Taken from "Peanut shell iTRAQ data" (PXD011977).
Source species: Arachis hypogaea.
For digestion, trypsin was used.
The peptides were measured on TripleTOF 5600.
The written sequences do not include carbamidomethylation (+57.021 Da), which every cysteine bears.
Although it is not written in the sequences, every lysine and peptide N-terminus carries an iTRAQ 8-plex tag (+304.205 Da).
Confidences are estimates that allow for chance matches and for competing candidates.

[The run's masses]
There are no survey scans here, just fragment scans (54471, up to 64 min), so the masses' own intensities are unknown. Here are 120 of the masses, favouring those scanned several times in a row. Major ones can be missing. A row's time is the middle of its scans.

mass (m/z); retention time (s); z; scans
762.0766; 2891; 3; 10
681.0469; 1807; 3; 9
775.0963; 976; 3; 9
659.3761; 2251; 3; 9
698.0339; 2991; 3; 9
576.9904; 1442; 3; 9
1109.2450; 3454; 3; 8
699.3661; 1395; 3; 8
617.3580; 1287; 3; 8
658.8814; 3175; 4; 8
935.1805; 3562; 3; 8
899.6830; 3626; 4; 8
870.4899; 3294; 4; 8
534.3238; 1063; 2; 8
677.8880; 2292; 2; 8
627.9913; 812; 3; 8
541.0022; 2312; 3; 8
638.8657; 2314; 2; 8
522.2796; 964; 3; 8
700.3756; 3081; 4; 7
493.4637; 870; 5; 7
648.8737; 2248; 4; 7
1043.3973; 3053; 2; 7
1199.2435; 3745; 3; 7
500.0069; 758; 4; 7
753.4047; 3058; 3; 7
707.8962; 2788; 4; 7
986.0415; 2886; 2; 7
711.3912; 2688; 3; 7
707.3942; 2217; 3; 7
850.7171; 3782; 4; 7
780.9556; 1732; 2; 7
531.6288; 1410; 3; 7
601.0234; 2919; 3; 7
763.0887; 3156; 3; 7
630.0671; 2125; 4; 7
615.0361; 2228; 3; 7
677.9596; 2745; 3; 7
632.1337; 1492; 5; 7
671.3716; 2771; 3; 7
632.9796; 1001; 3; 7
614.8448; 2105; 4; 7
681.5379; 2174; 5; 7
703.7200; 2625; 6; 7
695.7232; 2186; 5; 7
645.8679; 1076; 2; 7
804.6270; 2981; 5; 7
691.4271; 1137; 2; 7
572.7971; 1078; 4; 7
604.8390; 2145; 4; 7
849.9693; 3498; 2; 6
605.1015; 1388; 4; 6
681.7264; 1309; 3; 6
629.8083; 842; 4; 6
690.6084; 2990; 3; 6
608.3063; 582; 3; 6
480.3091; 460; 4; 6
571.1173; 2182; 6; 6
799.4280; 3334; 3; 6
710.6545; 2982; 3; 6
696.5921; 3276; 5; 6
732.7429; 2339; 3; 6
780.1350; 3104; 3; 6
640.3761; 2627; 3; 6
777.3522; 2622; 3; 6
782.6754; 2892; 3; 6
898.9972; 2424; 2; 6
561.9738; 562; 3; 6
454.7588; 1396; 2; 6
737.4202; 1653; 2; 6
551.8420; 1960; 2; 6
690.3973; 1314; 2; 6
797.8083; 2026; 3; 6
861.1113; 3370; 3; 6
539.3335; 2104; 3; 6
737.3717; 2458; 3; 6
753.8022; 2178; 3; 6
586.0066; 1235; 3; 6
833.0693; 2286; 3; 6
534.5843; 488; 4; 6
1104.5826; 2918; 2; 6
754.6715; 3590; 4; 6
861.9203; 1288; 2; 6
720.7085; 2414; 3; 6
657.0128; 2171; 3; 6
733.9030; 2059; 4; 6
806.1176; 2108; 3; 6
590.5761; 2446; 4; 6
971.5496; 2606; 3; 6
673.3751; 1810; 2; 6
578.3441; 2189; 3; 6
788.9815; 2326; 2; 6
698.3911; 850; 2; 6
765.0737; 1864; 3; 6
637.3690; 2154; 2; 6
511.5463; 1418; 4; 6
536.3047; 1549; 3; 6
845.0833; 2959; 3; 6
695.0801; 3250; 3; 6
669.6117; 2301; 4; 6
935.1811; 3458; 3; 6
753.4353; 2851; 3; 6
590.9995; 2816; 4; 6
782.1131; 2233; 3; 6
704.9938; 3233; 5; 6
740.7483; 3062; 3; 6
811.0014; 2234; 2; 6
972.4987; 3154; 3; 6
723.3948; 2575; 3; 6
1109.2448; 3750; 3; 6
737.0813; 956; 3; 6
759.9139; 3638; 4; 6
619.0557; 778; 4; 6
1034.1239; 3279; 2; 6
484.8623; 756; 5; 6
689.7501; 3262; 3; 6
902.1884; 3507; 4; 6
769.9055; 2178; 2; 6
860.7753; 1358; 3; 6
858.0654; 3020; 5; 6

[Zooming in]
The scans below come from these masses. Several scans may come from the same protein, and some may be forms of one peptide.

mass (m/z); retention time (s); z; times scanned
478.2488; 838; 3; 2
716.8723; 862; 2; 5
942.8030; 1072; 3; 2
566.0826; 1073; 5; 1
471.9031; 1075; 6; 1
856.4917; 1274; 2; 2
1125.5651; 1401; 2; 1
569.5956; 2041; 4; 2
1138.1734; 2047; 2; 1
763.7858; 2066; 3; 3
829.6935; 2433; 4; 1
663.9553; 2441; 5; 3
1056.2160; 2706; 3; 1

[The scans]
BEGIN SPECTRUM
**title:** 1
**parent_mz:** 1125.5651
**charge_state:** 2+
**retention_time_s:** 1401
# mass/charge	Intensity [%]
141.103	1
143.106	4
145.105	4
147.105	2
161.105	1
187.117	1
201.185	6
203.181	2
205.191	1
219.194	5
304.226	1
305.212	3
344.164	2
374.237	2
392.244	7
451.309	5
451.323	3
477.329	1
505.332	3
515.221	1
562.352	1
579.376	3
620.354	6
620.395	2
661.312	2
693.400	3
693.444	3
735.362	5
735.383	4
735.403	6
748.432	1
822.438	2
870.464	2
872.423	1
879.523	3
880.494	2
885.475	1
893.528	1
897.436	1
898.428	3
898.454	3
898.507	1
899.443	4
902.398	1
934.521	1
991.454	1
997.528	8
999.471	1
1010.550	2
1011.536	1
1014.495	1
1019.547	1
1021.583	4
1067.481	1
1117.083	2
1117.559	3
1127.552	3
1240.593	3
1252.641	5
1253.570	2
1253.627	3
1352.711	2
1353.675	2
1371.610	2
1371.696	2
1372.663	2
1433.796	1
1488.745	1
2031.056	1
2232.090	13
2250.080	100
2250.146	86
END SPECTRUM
ID: SLDDYVENMGENQK (fairly high, 90%)
Source protein: Histidine kinase/HSP90-like ATPase domain-containing protein (Ahy_B05g076766, A0A444Z3X1)
Peak labels: 305.212 (whole tag), 392.244 (b(1)), 451.323 (y(1)), 477.329 (a(2)), 505.332 (b(2)), 562.352 (y(2)-17), 579.376 (y(2)), 620.354 (b(3)), 735.383 (b(4)), 898.454 (b(5)), 997.528 (b(6)), 1240.593 (b(8)), 1253.627 (y(8))

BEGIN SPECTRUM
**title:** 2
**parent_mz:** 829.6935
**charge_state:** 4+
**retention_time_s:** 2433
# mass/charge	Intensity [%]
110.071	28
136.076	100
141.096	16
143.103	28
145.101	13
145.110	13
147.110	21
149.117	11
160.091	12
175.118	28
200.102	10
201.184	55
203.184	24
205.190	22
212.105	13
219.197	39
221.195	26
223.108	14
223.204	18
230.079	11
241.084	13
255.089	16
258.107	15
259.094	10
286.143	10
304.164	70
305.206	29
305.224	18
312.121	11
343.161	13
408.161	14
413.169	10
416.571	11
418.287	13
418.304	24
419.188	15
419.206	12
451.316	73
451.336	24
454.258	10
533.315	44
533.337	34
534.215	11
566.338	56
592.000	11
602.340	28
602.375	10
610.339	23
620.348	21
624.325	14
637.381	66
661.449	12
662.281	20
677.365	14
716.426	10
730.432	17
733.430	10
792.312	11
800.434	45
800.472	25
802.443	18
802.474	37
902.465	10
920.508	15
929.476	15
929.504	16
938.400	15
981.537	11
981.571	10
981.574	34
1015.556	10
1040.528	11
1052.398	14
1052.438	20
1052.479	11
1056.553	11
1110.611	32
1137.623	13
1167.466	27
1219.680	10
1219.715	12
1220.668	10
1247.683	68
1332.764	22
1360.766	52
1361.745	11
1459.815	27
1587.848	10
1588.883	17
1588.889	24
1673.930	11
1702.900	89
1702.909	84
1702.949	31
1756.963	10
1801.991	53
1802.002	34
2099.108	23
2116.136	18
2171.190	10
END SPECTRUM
ID: KEDEHLVENVLDSAAQEYADK (high, 99%)
Source protein: V-type proton ATPase subunit E (Ahy_A03g012779, A0A445DU44)
Peak labels: 110.071 (imm H), 136.076 (imm Y), 343.161 (internal VEN), 416.571 (b(5)^3), 451.316 (y(1)), 454.258 (b(6)^3), 566.338 (y(2)), 620.348 (y(3)-17), 637.381 (y(3)), 677.365 (b(12)^3), 730.432 (b(7)^2), 800.434 (y(4)), 929.476 (y(5)), 981.574 (b(3)), 1015.556 (b(12)^2), 1040.528 (y(6)-17), 1110.611 (b(4)), 1219.680 (a(5)), 1247.683 (b(5)), 1332.764 (a(6)), 1360.766 (b(6)), 1459.815 (b(7)), 1588.883 (b(8)), 1702.909 (b(9)), 1801.991 (b(10)), 2099.108 (b(13)-18)

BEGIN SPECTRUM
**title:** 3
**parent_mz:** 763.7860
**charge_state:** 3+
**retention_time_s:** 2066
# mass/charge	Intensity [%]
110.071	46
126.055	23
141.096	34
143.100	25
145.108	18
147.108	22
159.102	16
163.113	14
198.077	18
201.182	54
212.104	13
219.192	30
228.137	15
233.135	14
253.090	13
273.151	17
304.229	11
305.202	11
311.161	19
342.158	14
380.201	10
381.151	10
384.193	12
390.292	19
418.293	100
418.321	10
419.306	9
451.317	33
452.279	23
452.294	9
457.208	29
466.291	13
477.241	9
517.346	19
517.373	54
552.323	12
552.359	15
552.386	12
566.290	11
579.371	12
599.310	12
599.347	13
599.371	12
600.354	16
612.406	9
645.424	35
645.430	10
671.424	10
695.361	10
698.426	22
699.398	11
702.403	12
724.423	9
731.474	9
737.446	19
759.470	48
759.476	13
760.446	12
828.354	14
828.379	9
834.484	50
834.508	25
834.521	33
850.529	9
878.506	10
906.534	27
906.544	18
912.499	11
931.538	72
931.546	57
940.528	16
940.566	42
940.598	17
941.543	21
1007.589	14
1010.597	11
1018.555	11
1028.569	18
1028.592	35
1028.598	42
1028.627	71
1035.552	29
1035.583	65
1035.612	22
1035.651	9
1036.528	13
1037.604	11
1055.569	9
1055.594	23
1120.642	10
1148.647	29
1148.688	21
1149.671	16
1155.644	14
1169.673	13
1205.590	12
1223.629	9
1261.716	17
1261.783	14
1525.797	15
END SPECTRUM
ID: LVQNFELLPPPGQTK (high, 99%)
Source protein: Trans-cinnamate 4-monooxygenase (Ahy_B07g087320, A0A444YBS5)
Peak labels: 418.293 (b(1)), 451.317 (y(1)), 517.373 (b(2)), 552.359 (y(2)), 645.424 (b(3)), 731.474 (a(4)), 737.446 (y(4)), 759.470 (b(4)), 834.508 (y(5)), 906.534 (b(5)), 931.546 (y(6)), 1010.597 (y(7)-18), 1018.555 (b(6)-17), 1028.598 (y(7)), 1035.583 (b(6)), 1148.647 (b(7))

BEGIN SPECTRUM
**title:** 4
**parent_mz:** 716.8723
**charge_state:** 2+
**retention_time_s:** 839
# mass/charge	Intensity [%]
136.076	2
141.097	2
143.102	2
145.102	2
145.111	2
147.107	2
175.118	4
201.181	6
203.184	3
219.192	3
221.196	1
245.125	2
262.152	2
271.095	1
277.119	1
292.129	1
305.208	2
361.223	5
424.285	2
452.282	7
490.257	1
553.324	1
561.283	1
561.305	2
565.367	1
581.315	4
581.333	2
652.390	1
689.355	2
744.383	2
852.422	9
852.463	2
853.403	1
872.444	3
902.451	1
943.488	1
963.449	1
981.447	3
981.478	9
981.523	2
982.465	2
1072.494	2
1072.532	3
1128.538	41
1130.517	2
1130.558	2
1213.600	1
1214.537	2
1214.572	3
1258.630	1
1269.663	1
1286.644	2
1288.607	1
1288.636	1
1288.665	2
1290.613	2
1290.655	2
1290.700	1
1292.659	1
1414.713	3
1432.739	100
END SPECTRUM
ID: FEYQAEVSR (high, 99%)
Source protein: Histidine kinase/HSP90-like ATPase domain-containing protein (Ahy_B05g076766, A0A444Z3X1)
Peak labels: 136.076 (imm Y), 175.118 (y(1)), 245.125 (y(2)-17), 262.152 (y(2)), 361.223 (y(3)), 424.285 (a(1)), 452.282 (b(1)), 490.257 (y(4)), 553.324 (a(2)), 561.305 (y(5)), 581.315 (b(2)), 689.355 (y(6)), 744.383 (b(3)), 852.422 (y(7)), 872.444 (b(4)), 943.488 (b(5)), 963.449 (y(8)-18), 981.478 (y(8)), 1072.532 (b(6)), 1258.630 (b(8)), 1432.739 (p)

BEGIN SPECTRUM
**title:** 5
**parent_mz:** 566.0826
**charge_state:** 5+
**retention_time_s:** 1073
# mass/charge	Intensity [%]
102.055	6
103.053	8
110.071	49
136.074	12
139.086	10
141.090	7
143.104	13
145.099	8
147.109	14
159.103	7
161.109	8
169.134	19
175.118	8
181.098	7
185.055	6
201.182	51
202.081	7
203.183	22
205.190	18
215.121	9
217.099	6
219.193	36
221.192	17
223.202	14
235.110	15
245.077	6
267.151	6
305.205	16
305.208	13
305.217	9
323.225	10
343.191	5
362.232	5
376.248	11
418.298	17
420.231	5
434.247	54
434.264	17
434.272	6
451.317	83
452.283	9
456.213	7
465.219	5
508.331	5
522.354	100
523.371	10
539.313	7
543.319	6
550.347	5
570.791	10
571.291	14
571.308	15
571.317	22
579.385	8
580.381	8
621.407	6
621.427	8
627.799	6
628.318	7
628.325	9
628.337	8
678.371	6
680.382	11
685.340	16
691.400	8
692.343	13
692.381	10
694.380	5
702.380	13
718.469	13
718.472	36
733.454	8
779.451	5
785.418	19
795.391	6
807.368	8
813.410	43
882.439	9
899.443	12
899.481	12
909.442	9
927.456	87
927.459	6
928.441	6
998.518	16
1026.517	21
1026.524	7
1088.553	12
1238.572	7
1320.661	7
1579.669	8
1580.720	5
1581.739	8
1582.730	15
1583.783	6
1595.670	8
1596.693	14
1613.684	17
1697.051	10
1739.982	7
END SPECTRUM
ID: EHGGQNVNNEDDFFSNPVAK (high, 99%)
Source protein: mannan endo-1,4-beta-mannosidase (Ahy_A06g027237, A0A445CN38)
Peak labels: 102.055 (imm E), 110.071 (imm H), 434.247 (b(1)), 451.317 (y(1)), 522.354 (y(2)), 543.319 (a(2)), 570.791 (b(8)^2), 571.291 (b(8)^2+i), 571.317 (b(2)), 621.427 (y(3)), 627.799 (b(9)^2), 628.337 (b(3)), 692.343 (b(10)^2), 718.472 (y(4)), 785.418 (a(5)), 795.391 (b(5)-18), 807.368 (b(12)^2), 813.410 (b(5)), 909.442 (b(6)-18), 927.459 (b(6)), 1026.524 (b(7)), 1595.670 (b(12)-18), 1596.693 (b(12)-17), 1613.684 (b(12))

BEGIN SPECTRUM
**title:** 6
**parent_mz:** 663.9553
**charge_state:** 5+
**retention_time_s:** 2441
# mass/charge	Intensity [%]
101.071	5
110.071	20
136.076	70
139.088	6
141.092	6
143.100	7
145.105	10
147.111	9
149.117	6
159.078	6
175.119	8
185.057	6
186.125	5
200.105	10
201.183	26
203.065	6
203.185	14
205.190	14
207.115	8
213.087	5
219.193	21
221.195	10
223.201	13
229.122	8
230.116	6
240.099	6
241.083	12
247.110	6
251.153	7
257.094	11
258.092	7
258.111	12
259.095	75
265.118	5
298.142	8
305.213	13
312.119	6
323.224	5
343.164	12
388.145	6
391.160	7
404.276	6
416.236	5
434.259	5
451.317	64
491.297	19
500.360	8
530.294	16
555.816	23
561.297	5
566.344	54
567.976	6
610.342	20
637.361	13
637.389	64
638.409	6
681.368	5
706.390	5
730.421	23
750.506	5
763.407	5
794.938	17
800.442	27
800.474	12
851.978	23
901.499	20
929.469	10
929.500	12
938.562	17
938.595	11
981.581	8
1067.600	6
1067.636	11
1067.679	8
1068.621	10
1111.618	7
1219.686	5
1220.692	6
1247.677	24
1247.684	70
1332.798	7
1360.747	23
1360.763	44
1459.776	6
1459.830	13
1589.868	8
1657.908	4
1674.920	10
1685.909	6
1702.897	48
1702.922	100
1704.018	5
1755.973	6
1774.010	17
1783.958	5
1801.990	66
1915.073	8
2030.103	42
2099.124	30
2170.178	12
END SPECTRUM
The same neutral mass as scan 2, at another charge and at about the same time. The peaks in common include that scan's b(7), b(7)^2, b(9), b(10), y(1), y(2), y(3) and y(4).
ID: KEDEHLVENVLDSAAQEYADK (high, 99%)
Source protein: V-type proton ATPase subunit E (Ahy_A03g012779, A0A445DU44)
Peak labels: 101.071 (imm Q), 110.071 (imm H), 136.076 (imm Y), 159.078 (internal SA), 185.057 (internal DS-18), 200.105 (internal AQ), 203.065 (internal DS), 240.099 (internal QE-18), 258.111 (internal QE), 305.213 (whole tag), 343.164 (internal VEN), 451.317 (y(1)), 491.297 (b(3)^2), 530.294 (b(8)^3), 555.816 (b(4)^2), 566.344 (y(2)), 637.389 (y(3)), 706.390 (b(13)^3), 730.421 (b(7)^2), 794.938 (b(8)^2), 800.442 (y(4)), 901.499 (b(10)^2), 981.581 (b(3)), 1219.686 (a(5)), 1220.692 (a(5)+i), 1247.684 (b(5)), 1360.763 (b(6)), 1459.830 (b(7)), 1674.920 (a(9)), 1685.909 (b(9)-17), 1702.922 (b(9)), 1801.990 (b(10)), 1915.073 (b(11)), 2030.103 (b(12)), 2099.124 (b(13)-18), 2170.178 (b(14)-18)

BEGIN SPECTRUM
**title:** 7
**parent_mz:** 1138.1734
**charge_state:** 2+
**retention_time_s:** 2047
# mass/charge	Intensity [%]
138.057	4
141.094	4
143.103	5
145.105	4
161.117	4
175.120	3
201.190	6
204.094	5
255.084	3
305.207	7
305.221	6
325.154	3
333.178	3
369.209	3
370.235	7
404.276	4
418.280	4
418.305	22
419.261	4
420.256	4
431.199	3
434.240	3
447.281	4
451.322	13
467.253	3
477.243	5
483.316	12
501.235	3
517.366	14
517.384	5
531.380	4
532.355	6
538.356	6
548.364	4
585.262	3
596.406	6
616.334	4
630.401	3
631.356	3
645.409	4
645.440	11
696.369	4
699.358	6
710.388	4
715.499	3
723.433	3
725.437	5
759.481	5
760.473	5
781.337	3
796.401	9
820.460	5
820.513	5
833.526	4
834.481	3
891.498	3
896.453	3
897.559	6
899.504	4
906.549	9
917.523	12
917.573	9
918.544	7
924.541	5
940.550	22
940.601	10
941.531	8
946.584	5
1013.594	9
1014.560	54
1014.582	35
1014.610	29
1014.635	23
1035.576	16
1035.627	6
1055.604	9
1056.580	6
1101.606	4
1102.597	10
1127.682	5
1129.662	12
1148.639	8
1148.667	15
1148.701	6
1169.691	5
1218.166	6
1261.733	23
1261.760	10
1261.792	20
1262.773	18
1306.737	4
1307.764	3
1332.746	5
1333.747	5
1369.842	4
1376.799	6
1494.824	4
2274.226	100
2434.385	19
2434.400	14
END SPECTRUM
ID: LVQNFELLPPPGQSK (high, 99%)
Source protein: a variant or close relative of Trans-cinnamate 4-monooxygenase (Ahy_B07g087320, A0A444YBS5)
Peak labels: 418.305 (b(1)), 451.322 (y(1)), 517.366 (b(2)), 538.356 (y(2)), 723.433 (y(4)), 759.481 (b(4)), 906.549 (b(5)), 917.523 (y(6)), 1014.582 (y(7)), 1035.576 (b(6)), 1127.682 (y(8)), 1129.662 (p-17^2), 1148.667 (b(7)), 1261.733 (b(8))

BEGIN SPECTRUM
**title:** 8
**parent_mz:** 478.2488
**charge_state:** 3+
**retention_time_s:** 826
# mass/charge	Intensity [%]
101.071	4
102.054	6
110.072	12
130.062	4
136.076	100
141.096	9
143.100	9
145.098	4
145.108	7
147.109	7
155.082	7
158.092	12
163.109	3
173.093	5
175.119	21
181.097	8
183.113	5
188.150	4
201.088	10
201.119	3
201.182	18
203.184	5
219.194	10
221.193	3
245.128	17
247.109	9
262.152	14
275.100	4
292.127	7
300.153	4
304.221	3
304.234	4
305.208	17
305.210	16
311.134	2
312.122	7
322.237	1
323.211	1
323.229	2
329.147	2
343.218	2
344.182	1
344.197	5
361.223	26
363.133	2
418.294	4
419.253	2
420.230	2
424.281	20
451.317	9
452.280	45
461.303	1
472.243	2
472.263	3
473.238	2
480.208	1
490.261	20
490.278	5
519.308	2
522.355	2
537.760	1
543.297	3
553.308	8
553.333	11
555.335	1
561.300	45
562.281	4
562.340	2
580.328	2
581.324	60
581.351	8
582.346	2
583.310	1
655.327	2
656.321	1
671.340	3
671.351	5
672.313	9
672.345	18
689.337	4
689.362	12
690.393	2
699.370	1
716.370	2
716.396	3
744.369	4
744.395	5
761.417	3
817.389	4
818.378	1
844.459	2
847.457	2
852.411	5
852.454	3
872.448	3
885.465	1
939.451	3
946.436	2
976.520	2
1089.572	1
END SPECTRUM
The same neutral mass as scan 4, at another charge and at about the same time. Shared peaks include scan 4's b(4), y(1), y(2), y(3), y(4), y(5), y(6) and y(7).
ID: FEYQAEVSR (high, 99%)
Source protein: Histidine kinase/HSP90-like ATPase domain-containing protein (Ahy_B05g076766, A0A444Z3X1)
Peak labels: 101.071 (imm Q), 102.054 (imm E), 136.076 (imm Y), 158.092 (y(1)-17), 173.093 (internal AE-28), 175.119 (y(1)), 201.088 (internal AE), 245.128 (y(2)-17), 262.152 (y(2)), 300.153 (internal AEV), 311.134 (internal QAE-18), 329.147 (internal QAE), 344.197 (y(3)-17), 361.223 (y(3)), 424.281 (a(1)), 452.280 (b(1)), 472.243 (p-18^3), 473.238 (y(4)-17), 490.261 (y(4)), 543.297 (y(5)-18), 553.333 (a(2)), 561.300 (y(5)), 581.324 (b(2)), 671.351 (y(6)-18), 689.362 (y(6)), 716.396 (a(3)), 744.395 (b(3)), 852.411 (y(7)), 872.448 (b(4))

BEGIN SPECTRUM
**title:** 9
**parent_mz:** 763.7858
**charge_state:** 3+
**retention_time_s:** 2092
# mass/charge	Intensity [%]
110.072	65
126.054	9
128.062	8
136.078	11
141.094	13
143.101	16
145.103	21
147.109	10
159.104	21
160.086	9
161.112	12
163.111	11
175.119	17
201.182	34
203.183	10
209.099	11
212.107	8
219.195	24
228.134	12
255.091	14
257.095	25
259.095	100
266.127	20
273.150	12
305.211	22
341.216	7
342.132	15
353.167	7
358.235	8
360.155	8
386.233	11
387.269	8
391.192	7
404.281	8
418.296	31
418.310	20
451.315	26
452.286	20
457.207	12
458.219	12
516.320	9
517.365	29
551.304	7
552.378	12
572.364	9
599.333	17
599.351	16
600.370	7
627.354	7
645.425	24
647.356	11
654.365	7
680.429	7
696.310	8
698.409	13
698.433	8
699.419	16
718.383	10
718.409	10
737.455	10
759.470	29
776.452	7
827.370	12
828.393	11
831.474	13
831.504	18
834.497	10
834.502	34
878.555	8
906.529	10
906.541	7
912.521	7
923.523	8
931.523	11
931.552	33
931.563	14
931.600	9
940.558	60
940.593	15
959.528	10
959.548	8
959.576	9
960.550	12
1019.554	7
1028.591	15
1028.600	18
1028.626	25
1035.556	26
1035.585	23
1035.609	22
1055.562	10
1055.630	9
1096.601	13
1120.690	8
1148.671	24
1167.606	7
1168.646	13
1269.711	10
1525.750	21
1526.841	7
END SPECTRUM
Same precursor as scan 3 and at about the same time. The peaks in common include that scan's b(5), b(6), b(7), y(1), y(4), y(5), y(6) and y(7).
ID: LVQNFELLPPPGQTK (high, 99%)
Source protein: Trans-cinnamate 4-monooxygenase (Ahy_B07g087320, A0A444YBS5)
Peak labels: 305.211 (whole tag), 418.296 (b(1)), 451.315 (y(1)), 517.365 (b(2)), 645.425 (b(3)), 680.429 (y(3)), 737.455 (y(4)), 759.470 (b(4)), 834.497 (y(5)), 906.541 (b(5)), 931.552 (y(6)), 1028.600 (y(7)), 1035.585 (b(6)), 1148.671 (b(7))

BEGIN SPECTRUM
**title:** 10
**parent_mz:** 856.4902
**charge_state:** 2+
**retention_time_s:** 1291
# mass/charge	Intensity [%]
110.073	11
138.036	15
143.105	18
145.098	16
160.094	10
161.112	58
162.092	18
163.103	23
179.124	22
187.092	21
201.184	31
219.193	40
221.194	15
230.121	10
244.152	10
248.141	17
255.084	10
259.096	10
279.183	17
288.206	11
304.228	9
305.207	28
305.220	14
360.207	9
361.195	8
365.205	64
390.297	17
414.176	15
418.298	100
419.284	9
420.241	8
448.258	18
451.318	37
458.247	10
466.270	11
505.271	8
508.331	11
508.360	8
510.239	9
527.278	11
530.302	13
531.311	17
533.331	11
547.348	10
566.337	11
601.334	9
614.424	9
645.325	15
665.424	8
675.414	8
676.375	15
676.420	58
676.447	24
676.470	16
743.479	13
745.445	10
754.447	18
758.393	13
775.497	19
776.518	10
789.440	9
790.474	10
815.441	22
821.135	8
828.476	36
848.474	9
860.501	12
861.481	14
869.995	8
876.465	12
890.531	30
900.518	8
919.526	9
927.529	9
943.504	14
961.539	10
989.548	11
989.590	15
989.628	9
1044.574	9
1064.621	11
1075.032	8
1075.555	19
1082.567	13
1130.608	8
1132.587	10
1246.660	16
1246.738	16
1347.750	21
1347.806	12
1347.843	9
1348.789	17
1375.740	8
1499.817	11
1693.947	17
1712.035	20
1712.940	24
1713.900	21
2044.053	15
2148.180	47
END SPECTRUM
ID: unidentified

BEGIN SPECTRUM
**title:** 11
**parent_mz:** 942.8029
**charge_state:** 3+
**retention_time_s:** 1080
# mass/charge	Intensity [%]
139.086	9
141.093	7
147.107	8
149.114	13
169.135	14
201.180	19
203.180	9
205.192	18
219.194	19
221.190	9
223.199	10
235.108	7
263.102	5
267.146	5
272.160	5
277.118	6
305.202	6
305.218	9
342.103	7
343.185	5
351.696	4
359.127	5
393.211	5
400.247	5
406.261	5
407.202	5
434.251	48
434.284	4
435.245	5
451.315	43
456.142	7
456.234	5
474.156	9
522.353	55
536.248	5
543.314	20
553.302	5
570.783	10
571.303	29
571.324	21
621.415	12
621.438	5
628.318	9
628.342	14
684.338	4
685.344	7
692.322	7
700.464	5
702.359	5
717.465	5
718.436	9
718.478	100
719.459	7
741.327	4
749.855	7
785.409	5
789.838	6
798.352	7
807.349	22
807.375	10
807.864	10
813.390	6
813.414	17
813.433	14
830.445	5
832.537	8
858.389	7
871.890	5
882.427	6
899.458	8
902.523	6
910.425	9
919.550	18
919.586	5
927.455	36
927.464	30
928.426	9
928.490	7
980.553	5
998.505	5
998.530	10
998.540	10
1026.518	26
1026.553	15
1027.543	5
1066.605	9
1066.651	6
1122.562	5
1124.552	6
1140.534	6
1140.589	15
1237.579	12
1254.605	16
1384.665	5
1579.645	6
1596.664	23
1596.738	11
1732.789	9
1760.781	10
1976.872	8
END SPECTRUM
Same neutral mass as scan 5, in a different charge state and at about the same time. Recurring here: scan 5's b(6), b(7), b(8)^2, b(12)^2, y(1), y(2), y(3) and y(4).
ID: EHGGQNVNNEDDFFSNPVAK (high, 99%)
Source protein: mannan endo-1,4-beta-mannosidase (Ahy_A06g027237, A0A445CN38)
Peak labels: 235.108 (internal FS), 263.102 (internal DF), 343.185 (b(4)^2), 406.261 (a(1)), 434.251 (b(1)), 434.284 (y(1)-17), 451.315 (y(1)), 522.353 (y(2)), 543.314 (a(2)), 553.302 (b(2)-18), 570.783 (b(8)^2), 571.324 (b(2)), 621.415 (y(3)), 628.342 (b(3)), 685.344 (b(4)), 692.322 (b(10)^2), 700.464 (y(4)-18), 718.478 (y(4)), 741.327 (b(11)-17^2), 749.855 (b(11)^2), 798.352 (b(12)-18^2), 807.349 (b(12)^2), 813.414 (b(5)), 871.890 (b(13)-18^2), 899.458 (a(6)), 902.523 (y(6)-17), 910.425 (b(6)-17), 919.550 (y(6)), 927.455 (b(6)), 998.505 (y(15)-18^2), 998.530 (a(7)), 1026.518 (b(7)), 1066.605 (y(7)), 1122.562 (b(8)-18), 1140.589 (b(8)), 1237.579 (b(9)-17), 1254.605 (b(9)), 1596.664 (b(12)-17), 1760.781 (b(13)), 1976.872 (b(15)-18)

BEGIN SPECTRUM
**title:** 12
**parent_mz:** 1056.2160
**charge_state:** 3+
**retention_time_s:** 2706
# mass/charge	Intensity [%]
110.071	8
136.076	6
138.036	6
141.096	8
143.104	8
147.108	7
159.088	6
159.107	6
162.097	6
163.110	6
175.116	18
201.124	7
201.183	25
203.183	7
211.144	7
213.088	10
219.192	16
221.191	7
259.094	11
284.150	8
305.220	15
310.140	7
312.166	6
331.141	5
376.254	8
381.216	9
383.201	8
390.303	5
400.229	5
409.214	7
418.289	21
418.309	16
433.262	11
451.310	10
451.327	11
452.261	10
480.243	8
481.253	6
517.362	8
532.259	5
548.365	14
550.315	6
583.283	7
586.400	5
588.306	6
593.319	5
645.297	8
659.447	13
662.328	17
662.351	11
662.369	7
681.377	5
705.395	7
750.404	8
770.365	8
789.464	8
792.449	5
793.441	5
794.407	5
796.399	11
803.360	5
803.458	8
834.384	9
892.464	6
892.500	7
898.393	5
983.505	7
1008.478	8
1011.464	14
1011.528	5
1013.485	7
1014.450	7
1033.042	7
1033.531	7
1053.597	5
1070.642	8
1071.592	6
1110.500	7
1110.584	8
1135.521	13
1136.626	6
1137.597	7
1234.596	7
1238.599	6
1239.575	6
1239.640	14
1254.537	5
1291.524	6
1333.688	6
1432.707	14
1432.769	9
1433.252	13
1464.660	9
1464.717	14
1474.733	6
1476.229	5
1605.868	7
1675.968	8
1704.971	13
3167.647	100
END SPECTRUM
ID: ASSMDSQVQPPDVAIVVPMDGFHLYR via the M+3 peak (medium, 70%)
Source protein: Amino acid transporter transmembrane domain-containing protein (Ahy_B06g079909, A0A444YGH6), if the peptide is right
Peak labels: 110.071 (imm H), 136.076 (imm Y), 175.116 (y(1)), 376.254 (b(1)), 550.315 (b(3)), 750.404 (y(13)-18^2), 1011.464 (b(7)), 1135.521 (y(9)), 1234.596 (y(10)), 1238.599 (b(9)), 1333.688 (y(11)), 1432.707 (b(11))

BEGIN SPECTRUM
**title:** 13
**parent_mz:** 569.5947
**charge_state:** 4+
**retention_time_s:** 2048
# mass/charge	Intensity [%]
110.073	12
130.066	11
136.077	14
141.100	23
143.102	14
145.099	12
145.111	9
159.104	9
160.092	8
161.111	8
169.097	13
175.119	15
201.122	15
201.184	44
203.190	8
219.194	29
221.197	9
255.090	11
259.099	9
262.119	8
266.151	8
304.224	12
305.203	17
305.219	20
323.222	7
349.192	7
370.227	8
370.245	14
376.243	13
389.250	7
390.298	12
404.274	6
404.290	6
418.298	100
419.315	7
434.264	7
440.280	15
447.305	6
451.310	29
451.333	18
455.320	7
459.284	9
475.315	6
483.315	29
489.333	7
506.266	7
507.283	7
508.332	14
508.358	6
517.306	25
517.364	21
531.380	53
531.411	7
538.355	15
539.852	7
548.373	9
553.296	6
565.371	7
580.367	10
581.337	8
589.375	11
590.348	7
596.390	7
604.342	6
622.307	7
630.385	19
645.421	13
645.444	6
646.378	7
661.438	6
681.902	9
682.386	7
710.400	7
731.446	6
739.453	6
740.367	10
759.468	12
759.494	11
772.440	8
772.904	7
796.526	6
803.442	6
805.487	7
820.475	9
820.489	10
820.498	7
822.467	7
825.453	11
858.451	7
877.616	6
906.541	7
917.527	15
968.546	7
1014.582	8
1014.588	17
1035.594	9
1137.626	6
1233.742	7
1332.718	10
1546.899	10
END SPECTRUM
Same neutral mass as scan 7, at another charge and at about the same time. The peaks in common include scan 7's b(2), b(4), b(5), b(6), y(1), y(2), y(6) and y(7).
ID: LVQNFELLPPPGQSK (fairly high, 90%)
Source protein: a variant or close relative of Trans-cinnamate 4-monooxygenase (Ahy_B07g087320, A0A444YBS5)
Peak labels: 390.298 (a(1)), 418.298 (b(1)), 451.310 (y(1)), 517.364 (b(2)), 538.355 (y(2)), 645.421 (b(3)), 759.468 (b(4)), 803.442 (y(5)-17), 820.489 (y(5)), 906.541 (b(5)), 917.527 (y(6)), 1014.588 (y(7)), 1035.594 (b(6))

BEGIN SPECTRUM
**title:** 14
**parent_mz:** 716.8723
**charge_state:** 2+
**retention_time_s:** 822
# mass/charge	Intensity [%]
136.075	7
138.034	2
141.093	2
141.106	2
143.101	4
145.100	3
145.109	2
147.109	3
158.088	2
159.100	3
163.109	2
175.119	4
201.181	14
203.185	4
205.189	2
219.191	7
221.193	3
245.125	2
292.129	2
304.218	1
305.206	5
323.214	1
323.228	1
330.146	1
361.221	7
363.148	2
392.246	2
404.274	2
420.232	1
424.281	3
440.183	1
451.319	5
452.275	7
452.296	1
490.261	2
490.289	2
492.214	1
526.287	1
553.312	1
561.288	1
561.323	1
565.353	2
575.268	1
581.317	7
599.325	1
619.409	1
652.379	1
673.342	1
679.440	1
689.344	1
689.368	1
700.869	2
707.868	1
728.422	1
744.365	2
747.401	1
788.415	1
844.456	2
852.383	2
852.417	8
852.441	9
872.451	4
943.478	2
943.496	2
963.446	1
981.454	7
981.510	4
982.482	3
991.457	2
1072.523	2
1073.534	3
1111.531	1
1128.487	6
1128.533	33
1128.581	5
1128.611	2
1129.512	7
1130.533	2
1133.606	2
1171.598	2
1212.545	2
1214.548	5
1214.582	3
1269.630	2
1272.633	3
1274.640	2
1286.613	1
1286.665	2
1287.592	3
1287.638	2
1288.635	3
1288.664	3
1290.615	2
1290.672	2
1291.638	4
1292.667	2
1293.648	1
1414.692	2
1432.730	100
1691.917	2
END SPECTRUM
Same precursor as scan 4 and at about the same time. The peaks in common include scan 4's b(4), b(5), b(6), y(1), y(3), y(4), y(6) and y(7).
ID: FEYQAEVSR (high, 99%)
Source protein: Histidine kinase/HSP90-like ATPase domain-containing protein (Ahy_B05g076766, A0A444Z3X1)
Peak labels: 136.075 (imm Y), 175.119 (y(1)), 245.125 (y(2)-17), 361.221 (y(3)), 424.281 (a(1)), 452.275 (b(1)), 490.261 (y(4)), 561.288 (y(5)), 581.317 (b(2)), 689.368 (y(6)), 707.868 (p-18^2), 852.417 (y(7)), 872.451 (b(4)), 943.478 (b(5)), 963.446 (y(8)-18), 981.454 (y(8)), 1072.523 (b(6)), 1171.598 (b(7)), 1432.730 (p)

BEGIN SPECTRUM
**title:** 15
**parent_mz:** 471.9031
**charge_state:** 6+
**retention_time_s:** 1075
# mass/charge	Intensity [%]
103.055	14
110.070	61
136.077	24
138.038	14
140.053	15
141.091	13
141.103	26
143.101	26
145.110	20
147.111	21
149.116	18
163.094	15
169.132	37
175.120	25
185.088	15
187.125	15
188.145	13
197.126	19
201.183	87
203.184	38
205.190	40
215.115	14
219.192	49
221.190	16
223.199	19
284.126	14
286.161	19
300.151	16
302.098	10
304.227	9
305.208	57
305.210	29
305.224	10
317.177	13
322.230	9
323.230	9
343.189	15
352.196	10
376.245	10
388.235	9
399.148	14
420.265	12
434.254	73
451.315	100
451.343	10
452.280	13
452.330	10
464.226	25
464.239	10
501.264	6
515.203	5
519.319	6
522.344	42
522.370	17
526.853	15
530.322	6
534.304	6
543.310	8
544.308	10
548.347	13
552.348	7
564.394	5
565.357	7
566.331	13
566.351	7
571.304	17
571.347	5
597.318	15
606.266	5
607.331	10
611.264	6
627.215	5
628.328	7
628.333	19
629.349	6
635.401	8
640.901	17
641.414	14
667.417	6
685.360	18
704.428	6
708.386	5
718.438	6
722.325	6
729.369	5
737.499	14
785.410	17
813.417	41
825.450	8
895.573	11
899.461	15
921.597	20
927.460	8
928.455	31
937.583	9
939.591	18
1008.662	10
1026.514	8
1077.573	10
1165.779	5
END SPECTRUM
The same neutral mass as scan 5, at another charge and at about the same time. The peaks in common include that scan's b(1), b(2), b(3), b(5), b(6), b(7) and y(1).
ID: EHGGQNVNNEDDFFSNPVAK (fairly high, 90%)
Source protein: mannan endo-1,4-beta-mannosidase (Ahy_A06g027237, A0A445CN38)
Peak labels: 110.070 (imm H), 286.161 (b(2)^2), 343.189 (b(4)^2), 434.254 (b(1)), 451.315 (y(1)), 464.239 (b(6)^2), 543.310 (a(2)), 571.304 (b(2)), 628.333 (b(3)), 685.360 (b(4)), 813.417 (b(5)), 899.461 (a(6)), 927.460 (b(6)), 1026.514 (b(7))

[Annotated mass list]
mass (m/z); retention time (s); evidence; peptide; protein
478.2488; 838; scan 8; FEYQAEVSR; Histidine kinase/HSP90-like ATPase domain-containing protein (A0A444Z3X1)
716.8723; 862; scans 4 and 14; FEYQAEVSR; Histidine kinase/HSP90-like ATPase domain-containing protein (A0A444Z3X1)
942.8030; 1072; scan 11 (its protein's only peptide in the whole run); EHGGQNVNNEDDFFSNPVAK; mannan endo-1,4-beta-mannosidase (A0A445CN38) (rests on one peptide)
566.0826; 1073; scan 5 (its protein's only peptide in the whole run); EHGGQNVNNEDDFFSNPVAK; mannan endo-1,4-beta-mannosidase (A0A445CN38) (rests on one peptide)
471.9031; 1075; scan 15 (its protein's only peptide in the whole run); EHGGQNVNNEDDFFSNPVAK; mannan endo-1,4-beta-mannosidase (A0A445CN38) (rests on one peptide)
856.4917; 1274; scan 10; unlabelled; -
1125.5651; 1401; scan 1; SLDDYVENMGENQK; Histidine kinase/HSP90-like ATPase domain-containing protein (A0A444Z3X1)
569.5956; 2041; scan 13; LVQNFELLPPPGQSK; a variant or close relative of Trans-cinnamate 4-monooxygenase (A0A444YBS5)
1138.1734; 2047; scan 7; LVQNFELLPPPGQSK; a variant or close relative of Trans-cinnamate 4-monooxygenase (A0A444YBS5)
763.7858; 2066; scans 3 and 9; LVQNFELLPPPGQTK; Trans-cinnamate 4-monooxygenase (A0A444YBS5)
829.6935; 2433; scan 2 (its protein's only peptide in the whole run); KEDEHLVENVLDSAAQEYADK; V-type proton ATPase subunit E (A0A445DU44) (rests on one peptide)
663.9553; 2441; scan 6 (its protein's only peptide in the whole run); KEDEHLVENVLDSAAQEYADK; V-type proton ATPase subunit E (A0A445DU44) (rests on one peptide)
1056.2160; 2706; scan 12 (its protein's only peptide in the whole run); ASSMDSQVQPPDVAIVVPMDGFHLYR via the M+3 peak (uncertain); Amino acid transporter transmembrane domain-containing protein (A0A444YGH6), if the peptide is right (rests on one peptide)

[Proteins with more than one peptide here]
- Scans 1, 4, 8 and 14: 2 peptides of Histidine kinase/HSP90-like ATPase domain-containing protein (Ahy_B05g076766, A0A444Z3X1). These scans cover residues 88-96 and 532-545 of its 800 residues.
- Scans 3, 7, 9 and 13: 2 peptides of Trans-cinnamate 4-monooxygenase (Ahy_B07g087320, A0A444YBS5) or of its close relatives.